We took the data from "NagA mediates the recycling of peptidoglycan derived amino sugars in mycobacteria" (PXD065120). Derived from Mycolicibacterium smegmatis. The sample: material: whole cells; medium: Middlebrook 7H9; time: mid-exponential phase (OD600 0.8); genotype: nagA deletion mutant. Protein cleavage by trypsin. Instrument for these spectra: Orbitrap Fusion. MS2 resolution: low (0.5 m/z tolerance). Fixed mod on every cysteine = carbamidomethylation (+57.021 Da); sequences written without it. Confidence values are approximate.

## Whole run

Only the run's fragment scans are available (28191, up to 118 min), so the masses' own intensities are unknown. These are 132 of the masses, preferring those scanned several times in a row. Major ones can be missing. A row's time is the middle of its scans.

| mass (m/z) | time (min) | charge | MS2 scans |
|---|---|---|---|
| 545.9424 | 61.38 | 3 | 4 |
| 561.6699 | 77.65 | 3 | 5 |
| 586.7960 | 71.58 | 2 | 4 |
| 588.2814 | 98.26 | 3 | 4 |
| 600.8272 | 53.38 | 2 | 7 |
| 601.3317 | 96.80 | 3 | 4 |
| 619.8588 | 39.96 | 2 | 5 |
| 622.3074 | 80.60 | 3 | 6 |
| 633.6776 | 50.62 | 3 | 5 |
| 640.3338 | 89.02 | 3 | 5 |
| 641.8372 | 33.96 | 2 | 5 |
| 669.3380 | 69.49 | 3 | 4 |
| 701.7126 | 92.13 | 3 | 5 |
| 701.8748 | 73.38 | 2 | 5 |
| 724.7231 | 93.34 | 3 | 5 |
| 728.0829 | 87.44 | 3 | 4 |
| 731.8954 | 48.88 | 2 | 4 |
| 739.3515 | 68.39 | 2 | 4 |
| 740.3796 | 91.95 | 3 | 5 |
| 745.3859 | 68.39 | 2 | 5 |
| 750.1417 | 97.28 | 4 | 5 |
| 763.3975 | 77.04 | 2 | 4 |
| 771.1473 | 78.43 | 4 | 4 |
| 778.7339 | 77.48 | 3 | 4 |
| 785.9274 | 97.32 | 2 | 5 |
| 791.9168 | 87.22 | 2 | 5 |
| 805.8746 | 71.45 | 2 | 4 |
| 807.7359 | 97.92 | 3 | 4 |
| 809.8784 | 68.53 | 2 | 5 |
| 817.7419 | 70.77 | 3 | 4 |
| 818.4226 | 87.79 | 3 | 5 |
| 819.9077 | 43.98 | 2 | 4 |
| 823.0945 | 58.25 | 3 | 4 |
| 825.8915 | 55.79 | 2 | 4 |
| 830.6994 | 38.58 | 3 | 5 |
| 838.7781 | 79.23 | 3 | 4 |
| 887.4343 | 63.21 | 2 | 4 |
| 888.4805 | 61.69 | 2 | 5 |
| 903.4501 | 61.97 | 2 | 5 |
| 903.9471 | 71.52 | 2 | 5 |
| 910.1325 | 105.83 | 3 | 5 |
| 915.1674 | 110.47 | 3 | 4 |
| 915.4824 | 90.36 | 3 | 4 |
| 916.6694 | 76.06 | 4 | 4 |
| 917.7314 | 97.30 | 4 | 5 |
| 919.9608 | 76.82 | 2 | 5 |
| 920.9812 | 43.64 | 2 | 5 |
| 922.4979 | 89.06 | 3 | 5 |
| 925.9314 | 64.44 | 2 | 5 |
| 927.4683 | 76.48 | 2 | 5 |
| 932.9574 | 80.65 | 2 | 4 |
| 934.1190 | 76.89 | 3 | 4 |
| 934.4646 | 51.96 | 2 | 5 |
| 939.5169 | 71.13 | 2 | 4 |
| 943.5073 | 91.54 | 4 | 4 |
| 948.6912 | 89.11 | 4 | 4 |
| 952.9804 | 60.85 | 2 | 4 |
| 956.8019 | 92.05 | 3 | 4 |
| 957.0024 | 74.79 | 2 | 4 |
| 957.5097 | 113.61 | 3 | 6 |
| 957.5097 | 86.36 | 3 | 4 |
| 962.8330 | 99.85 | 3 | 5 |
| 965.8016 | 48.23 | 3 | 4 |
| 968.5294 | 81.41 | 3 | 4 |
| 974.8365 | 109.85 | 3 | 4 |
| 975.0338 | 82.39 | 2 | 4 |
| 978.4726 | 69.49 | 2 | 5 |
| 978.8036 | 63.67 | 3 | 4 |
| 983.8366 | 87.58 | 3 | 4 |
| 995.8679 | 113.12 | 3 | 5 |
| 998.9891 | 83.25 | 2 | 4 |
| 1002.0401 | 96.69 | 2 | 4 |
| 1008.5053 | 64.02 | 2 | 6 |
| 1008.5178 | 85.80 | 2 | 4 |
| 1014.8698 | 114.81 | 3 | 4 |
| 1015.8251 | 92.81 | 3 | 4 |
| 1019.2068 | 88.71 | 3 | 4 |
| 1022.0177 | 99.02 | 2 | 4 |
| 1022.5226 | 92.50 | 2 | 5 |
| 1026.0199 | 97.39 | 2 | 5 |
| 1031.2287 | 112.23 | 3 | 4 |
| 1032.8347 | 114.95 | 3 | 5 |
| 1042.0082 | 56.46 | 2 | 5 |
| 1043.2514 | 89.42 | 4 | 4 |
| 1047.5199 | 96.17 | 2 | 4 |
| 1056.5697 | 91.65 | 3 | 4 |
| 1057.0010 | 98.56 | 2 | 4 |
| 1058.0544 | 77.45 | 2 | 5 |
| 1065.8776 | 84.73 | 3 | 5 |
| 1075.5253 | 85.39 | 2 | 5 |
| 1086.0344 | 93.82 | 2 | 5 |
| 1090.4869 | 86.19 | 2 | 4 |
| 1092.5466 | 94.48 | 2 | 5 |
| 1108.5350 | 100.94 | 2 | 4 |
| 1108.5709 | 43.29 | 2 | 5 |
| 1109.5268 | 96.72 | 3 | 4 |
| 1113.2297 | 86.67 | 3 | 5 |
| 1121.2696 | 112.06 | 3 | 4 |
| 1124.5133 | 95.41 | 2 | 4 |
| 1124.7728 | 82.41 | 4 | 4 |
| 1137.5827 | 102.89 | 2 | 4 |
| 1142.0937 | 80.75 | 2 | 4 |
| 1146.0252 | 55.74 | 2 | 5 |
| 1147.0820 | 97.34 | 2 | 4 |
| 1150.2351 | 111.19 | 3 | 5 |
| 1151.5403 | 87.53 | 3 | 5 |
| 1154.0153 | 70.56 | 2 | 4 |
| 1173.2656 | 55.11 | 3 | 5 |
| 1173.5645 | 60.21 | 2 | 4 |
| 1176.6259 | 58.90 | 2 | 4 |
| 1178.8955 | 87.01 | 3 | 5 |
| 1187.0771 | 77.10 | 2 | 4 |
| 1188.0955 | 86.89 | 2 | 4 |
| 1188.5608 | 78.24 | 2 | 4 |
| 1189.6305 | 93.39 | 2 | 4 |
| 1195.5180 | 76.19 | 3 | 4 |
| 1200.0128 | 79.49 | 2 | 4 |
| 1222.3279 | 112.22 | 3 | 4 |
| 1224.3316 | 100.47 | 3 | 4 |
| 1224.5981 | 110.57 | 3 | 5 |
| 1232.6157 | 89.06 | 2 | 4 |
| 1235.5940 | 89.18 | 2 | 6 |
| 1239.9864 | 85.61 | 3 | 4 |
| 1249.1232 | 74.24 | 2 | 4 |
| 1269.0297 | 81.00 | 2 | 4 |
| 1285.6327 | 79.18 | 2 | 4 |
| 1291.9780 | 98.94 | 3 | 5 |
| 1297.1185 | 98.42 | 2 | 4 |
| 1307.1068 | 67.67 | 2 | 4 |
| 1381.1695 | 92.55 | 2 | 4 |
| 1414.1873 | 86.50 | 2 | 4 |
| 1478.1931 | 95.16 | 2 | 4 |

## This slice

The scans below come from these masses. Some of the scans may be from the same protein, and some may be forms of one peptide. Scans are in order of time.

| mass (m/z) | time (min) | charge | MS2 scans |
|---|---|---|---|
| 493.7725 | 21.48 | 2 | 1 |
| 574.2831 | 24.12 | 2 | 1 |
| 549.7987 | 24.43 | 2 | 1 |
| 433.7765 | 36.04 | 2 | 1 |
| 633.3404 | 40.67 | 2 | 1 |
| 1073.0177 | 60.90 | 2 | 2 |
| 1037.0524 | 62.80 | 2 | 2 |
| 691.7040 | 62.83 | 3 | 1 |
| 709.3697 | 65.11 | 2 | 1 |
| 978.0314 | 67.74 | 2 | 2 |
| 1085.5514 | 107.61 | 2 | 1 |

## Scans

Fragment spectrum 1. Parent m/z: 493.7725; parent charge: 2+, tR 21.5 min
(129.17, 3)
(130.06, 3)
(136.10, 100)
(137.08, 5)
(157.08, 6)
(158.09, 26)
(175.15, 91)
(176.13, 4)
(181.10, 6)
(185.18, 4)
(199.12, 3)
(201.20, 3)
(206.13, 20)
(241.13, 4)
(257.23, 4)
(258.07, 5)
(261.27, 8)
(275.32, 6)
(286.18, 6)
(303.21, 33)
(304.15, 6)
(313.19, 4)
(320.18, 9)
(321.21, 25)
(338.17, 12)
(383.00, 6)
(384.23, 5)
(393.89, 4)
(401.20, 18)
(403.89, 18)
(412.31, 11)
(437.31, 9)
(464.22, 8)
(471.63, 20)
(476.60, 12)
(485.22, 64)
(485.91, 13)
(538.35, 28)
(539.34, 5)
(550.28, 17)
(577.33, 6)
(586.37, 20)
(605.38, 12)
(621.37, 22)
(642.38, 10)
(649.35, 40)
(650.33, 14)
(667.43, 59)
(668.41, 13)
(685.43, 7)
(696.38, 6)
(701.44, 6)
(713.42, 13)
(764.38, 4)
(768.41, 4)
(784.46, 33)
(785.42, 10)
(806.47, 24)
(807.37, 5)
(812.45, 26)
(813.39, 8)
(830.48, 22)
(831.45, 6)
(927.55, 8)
Fragment annotation: [(175.15, "y1 +R"), (586.37, "y5"), (701.44, "y6 +D"), (830.48, "y7 +E"), (286.18, "b2 +RE"), (401.20, "b3 +D"), (642.38, "b5 +LQ"), (713.42, "b6 +A"), (812.45, "b7 +V"), (157.08, "y1-H2O"), (158.09, "y1-NH3"), (257.23, "y2-NH3"), (696.38, "b6-NH3"), (129.17, "a1"), (685.43, "a6"), (784.46, "a7"), (485.22, "p-H2O^2"), (831.45, "y7 13C")]
Likeliest peptide: REDLQAVR (99%)

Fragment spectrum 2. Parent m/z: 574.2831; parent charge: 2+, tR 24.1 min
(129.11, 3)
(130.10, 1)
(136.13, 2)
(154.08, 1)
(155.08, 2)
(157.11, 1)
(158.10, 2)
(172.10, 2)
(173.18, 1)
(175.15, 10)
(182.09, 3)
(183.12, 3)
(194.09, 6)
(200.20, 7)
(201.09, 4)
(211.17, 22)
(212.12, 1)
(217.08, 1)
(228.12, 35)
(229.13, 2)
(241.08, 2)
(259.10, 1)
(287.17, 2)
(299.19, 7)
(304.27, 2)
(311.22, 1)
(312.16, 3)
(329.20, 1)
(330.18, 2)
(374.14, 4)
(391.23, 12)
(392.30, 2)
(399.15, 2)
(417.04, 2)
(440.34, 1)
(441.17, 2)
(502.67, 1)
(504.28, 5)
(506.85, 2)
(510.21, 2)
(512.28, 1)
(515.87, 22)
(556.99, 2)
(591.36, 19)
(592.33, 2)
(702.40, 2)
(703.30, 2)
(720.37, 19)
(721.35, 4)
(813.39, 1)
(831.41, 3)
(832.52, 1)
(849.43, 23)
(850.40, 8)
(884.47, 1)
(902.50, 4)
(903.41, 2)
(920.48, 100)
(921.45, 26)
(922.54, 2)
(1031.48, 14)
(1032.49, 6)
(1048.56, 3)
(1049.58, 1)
Fragment annotation: [(175.15, "y1 +R"), (391.23, "y3 +SE"), (504.28, "y4 +L"), (591.36, "y5 +S"), (720.37, "y6 +E"), (849.43, "y7 +E"), (920.48, "y8 +A"), (1048.56, "y9 +Q"), (228.12, "b2 +VQ"), (299.19, "b3 +A"), (158.10, "y1-NH3"), (374.14, "y3-NH3"), (702.40, "y6-H2O"), (831.41, "y7-H2O"), (902.50, "y8-H2O"), (1031.48, "y9-NH3"), (515.87, "y9-H2O^2"), (211.17, "b2-NH3"), (200.20, "a2"), (392.30, "y3 13C"), (592.33, "y5 13C"), (721.35, "y6 13C"), (832.52, "y7-H2O 13C"), (850.40, "y7 13C"), (921.45, "y8 13C"), (1032.49, "y9-NH3 13C"), (1049.58, "y9 13C")]
Likeliest peptide: VQAEESLSER (99%)

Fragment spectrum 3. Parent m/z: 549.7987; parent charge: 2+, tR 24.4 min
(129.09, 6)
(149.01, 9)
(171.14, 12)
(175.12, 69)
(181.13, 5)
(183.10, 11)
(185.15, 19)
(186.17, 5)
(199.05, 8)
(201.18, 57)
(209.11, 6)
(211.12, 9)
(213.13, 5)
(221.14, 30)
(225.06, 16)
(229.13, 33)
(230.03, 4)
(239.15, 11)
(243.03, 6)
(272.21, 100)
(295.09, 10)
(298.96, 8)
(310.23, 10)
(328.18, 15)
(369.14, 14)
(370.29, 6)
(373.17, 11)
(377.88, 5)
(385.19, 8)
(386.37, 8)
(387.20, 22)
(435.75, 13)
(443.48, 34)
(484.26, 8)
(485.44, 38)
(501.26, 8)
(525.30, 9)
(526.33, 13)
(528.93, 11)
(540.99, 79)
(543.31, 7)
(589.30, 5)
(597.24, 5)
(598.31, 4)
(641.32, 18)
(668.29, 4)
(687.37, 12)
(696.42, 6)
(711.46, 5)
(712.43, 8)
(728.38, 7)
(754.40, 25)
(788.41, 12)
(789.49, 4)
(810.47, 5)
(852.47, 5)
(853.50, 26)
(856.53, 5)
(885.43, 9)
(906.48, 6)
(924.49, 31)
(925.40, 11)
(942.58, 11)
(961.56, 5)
Fragment annotation: [(175.12, "y1 +R"), (387.20, "y3 +PD"), (543.31, "y4 +R"), (272.21, "y4^2"), (386.37, "y6^2 +LD"), (435.75, "y7^2 +V"), (485.44, "y8^2 +V"), (229.13, "b2 +EV"), (328.18, "b3 +V"), (712.43, "b6 +LDR"), (924.49, "b8 +PD"), (369.14, "y3-H2O"), (525.30, "y4-H2O"), (641.32, "y5-NH3"), (754.40, "y6-NH3"), (852.47, "y7-H2O"), (853.50, "y7-NH3"), (211.12, "b2-H2O"), (310.23, "b3-H2O"), (906.48, "b8-H2O"), (201.18, "a2"), (540.99, "p-H2O^2"), (925.40, "b8 13C")]
Likeliest peptide: EVVLDRPDR (99%)

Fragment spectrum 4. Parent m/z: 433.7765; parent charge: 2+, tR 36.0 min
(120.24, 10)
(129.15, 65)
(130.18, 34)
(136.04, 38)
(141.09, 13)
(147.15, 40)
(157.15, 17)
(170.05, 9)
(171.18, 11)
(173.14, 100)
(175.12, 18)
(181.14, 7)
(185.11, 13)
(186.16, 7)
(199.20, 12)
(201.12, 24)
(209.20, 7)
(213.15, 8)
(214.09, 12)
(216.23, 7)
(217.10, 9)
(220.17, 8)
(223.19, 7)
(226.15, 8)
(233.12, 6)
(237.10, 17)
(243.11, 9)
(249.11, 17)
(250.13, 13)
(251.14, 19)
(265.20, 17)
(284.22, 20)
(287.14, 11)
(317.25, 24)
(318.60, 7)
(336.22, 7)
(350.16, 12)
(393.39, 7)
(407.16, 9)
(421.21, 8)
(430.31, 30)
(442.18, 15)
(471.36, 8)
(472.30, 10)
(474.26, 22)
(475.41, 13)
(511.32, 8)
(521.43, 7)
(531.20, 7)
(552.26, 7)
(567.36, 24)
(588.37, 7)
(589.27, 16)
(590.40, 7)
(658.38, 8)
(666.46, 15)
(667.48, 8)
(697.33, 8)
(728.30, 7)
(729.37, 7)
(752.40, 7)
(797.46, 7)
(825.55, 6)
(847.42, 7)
Fragment annotation: [(147.15, "y1 +K"), (317.25, "y3 +GL"), (430.31, "y4 +L"), (567.36, "y5 +H"), (284.22, "y5^2"), (666.46, "y6 +V"), (201.12, "b2 +SL"), (129.15, "y1-H2O"), (589.27, "b6-H2O"), (173.14, "a2"), (590.40, "b6-H2O 13C"), (667.48, "y6 13C")]
Likeliest peptide: SLVHLGLK (99%)

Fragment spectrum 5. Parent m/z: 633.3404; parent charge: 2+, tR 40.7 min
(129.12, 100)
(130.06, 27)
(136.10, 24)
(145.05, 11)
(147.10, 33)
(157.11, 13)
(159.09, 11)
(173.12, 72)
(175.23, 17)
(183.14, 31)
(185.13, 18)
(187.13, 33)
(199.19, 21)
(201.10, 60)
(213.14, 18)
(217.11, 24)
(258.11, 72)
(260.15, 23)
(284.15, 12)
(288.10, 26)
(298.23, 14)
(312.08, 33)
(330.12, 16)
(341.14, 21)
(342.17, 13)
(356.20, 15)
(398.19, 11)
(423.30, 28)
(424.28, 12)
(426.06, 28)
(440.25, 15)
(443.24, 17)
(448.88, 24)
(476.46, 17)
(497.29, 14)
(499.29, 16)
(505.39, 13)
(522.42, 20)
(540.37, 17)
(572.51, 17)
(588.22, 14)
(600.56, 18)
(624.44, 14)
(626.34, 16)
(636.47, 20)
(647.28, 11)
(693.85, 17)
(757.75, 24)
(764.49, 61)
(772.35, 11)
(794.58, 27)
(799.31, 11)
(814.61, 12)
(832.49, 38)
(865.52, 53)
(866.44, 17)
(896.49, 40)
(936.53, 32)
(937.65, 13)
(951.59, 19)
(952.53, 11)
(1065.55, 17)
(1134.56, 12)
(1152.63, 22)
Fragment annotation: [(147.10, "y1 +K"), (260.15, "y2 +L"), (423.30, "y3 +Y"), (522.42, "y4 +V"), (636.47, "y5 +N"), (764.49, "y7 +GA"), (865.52, "y8 +T"), (936.53, "y9 +A"), (1065.55, "y10 +E"), (1152.63, "y11 +S"), (201.10, "b2 +LS"), (330.12, "b3 +E"), (129.12, "y1-H2O"), (1134.56, "y11-H2O"), (183.14, "b2-H2O"), (312.08, "b3-H2O"), (173.12, "a2"), (624.44, "p-H2O^2"), (136.10, "Imm-Y"), (866.44, "y8 13C"), (937.65, "y9 13C")]
Likeliest peptide: LSEATGANVYLK (99%)

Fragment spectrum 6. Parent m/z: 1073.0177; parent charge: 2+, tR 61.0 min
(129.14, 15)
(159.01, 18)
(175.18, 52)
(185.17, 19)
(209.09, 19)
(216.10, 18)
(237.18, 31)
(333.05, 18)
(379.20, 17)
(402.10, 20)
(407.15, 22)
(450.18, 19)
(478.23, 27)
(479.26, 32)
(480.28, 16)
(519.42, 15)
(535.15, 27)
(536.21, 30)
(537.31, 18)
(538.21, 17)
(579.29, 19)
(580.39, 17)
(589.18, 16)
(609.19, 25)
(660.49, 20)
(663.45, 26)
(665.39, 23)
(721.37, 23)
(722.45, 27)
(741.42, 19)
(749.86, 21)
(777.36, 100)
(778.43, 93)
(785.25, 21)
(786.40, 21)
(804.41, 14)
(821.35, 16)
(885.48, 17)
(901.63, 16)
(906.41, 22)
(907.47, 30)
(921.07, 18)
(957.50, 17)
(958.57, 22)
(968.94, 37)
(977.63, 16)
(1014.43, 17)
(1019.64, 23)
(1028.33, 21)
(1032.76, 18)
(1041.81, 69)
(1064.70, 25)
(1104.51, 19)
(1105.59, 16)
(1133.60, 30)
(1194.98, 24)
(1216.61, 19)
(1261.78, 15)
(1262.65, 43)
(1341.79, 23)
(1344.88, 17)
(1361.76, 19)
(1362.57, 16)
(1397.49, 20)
Fragment annotation: [(175.18, "y1 +R"), (536.21, "y4 +PTY"), (777.36, "y7 +PGS"), (906.41, "y8 +E"), (1019.64, "y9 +L"), (333.05, "b3 +M(+15.99)GQ"), (535.15, "b5 +SD"), (785.25, "b7 +IH"), (402.10, "b4-H2O")]
Likeliest peptide: M(+15.99)GQSDIHVELLEPGSPTYR (99%)

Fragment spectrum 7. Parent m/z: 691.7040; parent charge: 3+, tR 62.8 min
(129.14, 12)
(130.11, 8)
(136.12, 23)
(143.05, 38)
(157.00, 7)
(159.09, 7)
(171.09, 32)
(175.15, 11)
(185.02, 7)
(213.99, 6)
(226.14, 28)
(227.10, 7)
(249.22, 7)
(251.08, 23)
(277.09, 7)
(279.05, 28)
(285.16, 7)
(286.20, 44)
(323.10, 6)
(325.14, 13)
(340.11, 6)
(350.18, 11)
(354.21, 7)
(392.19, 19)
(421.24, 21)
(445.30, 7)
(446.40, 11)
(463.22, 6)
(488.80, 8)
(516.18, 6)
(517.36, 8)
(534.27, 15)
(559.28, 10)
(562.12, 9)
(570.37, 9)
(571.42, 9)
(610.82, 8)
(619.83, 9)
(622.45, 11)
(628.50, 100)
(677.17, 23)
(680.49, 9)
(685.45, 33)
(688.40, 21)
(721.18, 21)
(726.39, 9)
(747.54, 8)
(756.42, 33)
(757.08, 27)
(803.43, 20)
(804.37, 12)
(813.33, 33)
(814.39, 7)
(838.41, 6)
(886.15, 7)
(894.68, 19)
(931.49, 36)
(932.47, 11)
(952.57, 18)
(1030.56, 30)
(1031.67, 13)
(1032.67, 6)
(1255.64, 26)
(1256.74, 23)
Fragment annotation: [(175.15, "y1 +R"), (559.28, "y5"), (688.40, "y6 +E"), (803.43, "y7 +D"), (931.49, "y8 +K"), (1030.56, "y9 +V"), (1255.64, "y11 +PQ"), (628.50, "y11^2"), (685.45, "y12^2 +N"), (721.18, "y13^2 +A"), (756.42, "y14^2 +A"), (813.33, "y15^2 +L"), (894.68, "y16^2 +Y"), (171.09, "b2 +VA"), (286.20, "b3 +D"), (562.12, "b5 +YL"), (157.00, "y1-H2O"), (747.54, "y14-H2O^2"), (143.05, "a2"), (534.27, "a5"), (619.83, "y11-NH3^2 or y11-H2O^2"), (136.12, "Imm-Y"), (804.37, "y7 13C"), (932.47, "y8 13C"), (1031.67, "y9 13C"), (1256.74, "y11 13C")]
Likeliest peptide: VADYLAANPQVKDELTAVR (99%)

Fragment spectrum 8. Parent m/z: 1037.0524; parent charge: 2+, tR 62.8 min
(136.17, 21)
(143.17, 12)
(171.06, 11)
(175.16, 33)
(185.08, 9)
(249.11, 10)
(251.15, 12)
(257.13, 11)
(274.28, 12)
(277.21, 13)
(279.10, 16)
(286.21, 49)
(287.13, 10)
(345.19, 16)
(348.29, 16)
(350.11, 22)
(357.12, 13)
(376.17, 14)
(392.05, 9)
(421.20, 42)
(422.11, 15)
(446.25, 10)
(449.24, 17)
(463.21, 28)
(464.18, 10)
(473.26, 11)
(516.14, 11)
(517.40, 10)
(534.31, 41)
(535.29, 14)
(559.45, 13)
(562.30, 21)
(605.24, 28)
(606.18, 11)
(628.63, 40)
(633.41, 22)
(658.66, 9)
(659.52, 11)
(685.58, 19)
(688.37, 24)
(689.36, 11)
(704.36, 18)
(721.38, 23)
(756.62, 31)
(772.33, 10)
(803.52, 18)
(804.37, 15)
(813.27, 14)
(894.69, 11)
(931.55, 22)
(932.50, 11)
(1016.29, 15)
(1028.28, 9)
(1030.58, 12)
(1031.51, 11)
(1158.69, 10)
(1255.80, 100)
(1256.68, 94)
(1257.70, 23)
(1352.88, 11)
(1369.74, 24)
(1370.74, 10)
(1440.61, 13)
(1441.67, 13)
The same neutral mass as scan 7, at another charge and at about the same time. The peaks in common include that scan's y8, y9, y11, y11^2, y12^2, y14^2, y15^2 and y16^2.
Fragment annotation: [(175.16, "y1 +R"), (274.28, "y2 +V"), (345.19, "y3 +A"), (446.25, "y4 +T"), (559.45, "y5 +L"), (688.37, "y6 +E"), (803.52, "y7 +D"), (931.55, "y8 +K"), (1030.58, "y9 +V"), (1158.69, "y10 +Q"), (1255.80, "y11 +P"), (628.63, "y11^2"), (1369.74, "y12 +N"), (685.58, "y12^2"), (756.62, "y14^2 +AA"), (813.27, "y15^2 +L"), (894.69, "y16^2 +Y"), (171.06, "b2 +VA"), (286.21, "b3 +D"), (449.24, "b4 +Y"), (562.30, "b5 +L"), (633.41, "b6 +A"), (704.36, "b7 +A"), (143.17, "a2"), (421.20, "a4"), (534.31, "a5"), (1028.28, "p-H2O^2"), (136.17, "Imm-Y"), (689.36, "y6 13C"), (932.50, "y8 13C"), (1256.68, "y11 13C"), (1370.74, "y12 13C")]
Likeliest peptide: VADYLAANPQVKDELTAVR (99%)

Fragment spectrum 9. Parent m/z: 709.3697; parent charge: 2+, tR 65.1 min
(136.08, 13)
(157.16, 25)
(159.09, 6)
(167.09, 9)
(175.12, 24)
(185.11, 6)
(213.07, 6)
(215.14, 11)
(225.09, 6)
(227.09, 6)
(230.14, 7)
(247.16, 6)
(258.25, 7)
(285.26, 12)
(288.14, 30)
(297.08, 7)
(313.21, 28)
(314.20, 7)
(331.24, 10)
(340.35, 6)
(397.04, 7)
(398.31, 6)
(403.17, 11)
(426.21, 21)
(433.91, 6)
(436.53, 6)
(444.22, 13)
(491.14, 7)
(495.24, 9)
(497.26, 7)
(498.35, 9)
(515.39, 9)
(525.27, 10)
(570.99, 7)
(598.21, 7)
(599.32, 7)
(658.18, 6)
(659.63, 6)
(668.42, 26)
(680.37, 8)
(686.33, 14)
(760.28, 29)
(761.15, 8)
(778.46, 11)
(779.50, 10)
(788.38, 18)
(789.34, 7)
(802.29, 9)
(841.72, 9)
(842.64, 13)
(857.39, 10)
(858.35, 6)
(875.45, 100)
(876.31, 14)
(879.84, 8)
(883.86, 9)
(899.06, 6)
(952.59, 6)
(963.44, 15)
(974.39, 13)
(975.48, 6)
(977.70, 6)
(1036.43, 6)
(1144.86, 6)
Fragment annotation: [(175.12, "y1 +R"), (288.14, "y2 +L"), (403.17, "y3 +D"), (778.46, "y6 +PYD"), (875.45, "y7 +P"), (974.39, "y8 +V"), (159.09, "b2 +TG"), (230.14, "b3 +A"), (331.24, "b4 +T"), (444.22, "b5 +L"), (157.16, "y1-H2O"), (760.28, "y6-H2O"), (857.39, "y7-H2O"), (313.21, "b4-H2O"), (426.21, "b5-H2O"), (525.27, "b6-H2O"), (136.08, "Imm-Y"), (761.15, "y6-H2O 13C"), (876.31, "y7 13C"), (975.48, "y8 13C")]
Likeliest peptide: TGATLVPPYDDLR (99%)

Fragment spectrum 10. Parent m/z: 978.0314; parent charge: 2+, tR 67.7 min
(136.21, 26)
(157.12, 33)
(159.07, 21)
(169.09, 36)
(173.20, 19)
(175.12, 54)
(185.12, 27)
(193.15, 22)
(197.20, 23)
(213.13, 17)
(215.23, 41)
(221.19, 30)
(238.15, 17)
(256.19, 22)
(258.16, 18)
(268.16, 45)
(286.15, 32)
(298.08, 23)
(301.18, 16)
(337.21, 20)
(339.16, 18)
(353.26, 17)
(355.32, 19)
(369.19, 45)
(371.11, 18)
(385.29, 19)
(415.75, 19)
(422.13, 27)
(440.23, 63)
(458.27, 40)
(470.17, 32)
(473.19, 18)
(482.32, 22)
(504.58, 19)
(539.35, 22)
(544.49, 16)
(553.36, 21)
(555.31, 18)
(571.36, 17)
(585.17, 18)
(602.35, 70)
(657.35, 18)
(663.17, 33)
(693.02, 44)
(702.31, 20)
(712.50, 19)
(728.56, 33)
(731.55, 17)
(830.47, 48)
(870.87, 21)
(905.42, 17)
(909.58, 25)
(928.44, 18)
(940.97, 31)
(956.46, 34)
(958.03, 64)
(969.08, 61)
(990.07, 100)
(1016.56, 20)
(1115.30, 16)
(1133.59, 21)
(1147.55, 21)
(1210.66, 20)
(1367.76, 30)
Fragment annotation: [(175.12, "y1 +R"), (473.19, "y4 +AAR"), (602.35, "y5 +E"), (830.47, "y7 +ID"), (1016.56, "y9 +AD"), (544.49, "y10^2 +A"), (693.02, "y13^2 +PLS"), (728.56, "y14^2 +A"), (215.23, "b2 +IT"), (286.15, "b3 +A"), (571.36, "b6 +LTA"), (157.12, "y1-H2O"), (385.29, "y3-NH3"), (928.44, "y8-NH3"), (197.20, "b2-H2O"), (268.16, "b3-H2O"), (482.32, "b5-H2O"), (553.36, "b6-H2O"), (258.16, "a3"), (969.08, "p-H2O^2")]
Likeliest peptide: ITALTAPLSAADIDEAARR (99%)

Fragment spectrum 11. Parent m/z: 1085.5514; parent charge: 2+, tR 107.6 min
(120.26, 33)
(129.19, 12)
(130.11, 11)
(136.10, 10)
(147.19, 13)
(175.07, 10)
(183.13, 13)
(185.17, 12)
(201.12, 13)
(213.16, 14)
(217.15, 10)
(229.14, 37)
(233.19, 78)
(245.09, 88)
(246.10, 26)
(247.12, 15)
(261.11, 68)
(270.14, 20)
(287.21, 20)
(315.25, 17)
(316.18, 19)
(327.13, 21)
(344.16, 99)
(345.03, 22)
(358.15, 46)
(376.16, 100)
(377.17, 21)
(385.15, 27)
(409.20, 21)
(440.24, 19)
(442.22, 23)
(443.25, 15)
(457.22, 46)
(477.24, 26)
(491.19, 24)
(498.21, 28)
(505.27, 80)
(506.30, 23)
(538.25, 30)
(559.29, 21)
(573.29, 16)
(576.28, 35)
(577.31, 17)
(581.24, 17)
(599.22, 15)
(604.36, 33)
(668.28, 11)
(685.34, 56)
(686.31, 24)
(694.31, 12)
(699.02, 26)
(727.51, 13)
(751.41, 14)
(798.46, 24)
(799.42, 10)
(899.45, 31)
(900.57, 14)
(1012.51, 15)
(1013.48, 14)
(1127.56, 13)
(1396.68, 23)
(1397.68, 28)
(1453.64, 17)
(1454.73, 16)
Fragment annotation: [(147.19, "y1 +K"), (409.20, "y3 +YV"), (538.25, "y4 +E"), (685.34, "y5 +F"), (798.46, "y6 +L"), (899.45, "y7 +T"), (1012.51, "y8 +I"), (1127.56, "y9 +D"), (1396.68, "y12 +PGD"), (699.02, "y12^2"), (1453.64, "y13 +G"), (727.51, "y13^2"), (261.11, "b2 +FL"), (376.16, "b3 +D"), (505.27, "b4 +E"), (604.36, "b5 +V"), (229.14, "y2-NH3"), (668.28, "y5-NH3"), (358.15, "b3-H2O"), (233.19, "a2"), (477.24, "a4"), (576.28, "a5"), (136.10, "Imm-Y"), (377.17, "b3 13C"), (506.30, "b4 13C"), (686.31, "y5 13C"), (799.42, "y6 13C"), (900.57, "y7 13C"), (1454.73, "y13 13C")]
Likeliest peptide: FLDEVLGPGDDITLFEYVK (99%)

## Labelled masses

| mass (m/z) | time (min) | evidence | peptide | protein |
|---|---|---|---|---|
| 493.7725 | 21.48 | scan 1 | REDLQAVR | ilvA |
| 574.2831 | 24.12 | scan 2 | VQAEESLSER | UspA domain protein (I7G3Z3) |
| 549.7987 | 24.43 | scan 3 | EVVLDRPDR | UspA domain protein (I7G3Z3) |
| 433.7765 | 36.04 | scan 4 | SLVHLGLK | ilvA |
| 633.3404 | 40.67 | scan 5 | LSEATGANVYLK | ilvA |
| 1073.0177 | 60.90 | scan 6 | M(+15.99)GQSDIHVELLEPGSPTYR | ilvA |
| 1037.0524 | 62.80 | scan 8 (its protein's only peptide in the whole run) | VADYLAANPQVKDELTAVR | Conserved hypothetical membrane protein (I7FVV1) (rests on one peptide) |
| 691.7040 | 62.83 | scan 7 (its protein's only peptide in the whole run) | VADYLAANPQVKDELTAVR | Conserved hypothetical membrane protein (I7FVV1) (rests on one peptide) |
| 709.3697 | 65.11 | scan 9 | TGATLVPPYDDLR | ilvA |
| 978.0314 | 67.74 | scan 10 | ITALTAPLSAADIDEAARR | ilvA |
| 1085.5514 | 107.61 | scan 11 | FLDEVLGPGDDITLFEYVK | ilvA |

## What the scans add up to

- Scans 1, 4, 5, 6, 9, 10 and 11: 7 peptides of L-threonine dehydratase (ilvA, I7FDH8). These scans cover residues 11-29, 45-64, 157-169, 339-346, 363-381 and 409-427 of its 430 residues.
- Scans 2 and 3: 2 peptides of UspA domain protein (MSMEI_3854, I7G3Z3). These scans cover residues 216-225 and 241-249 of its 296 residues.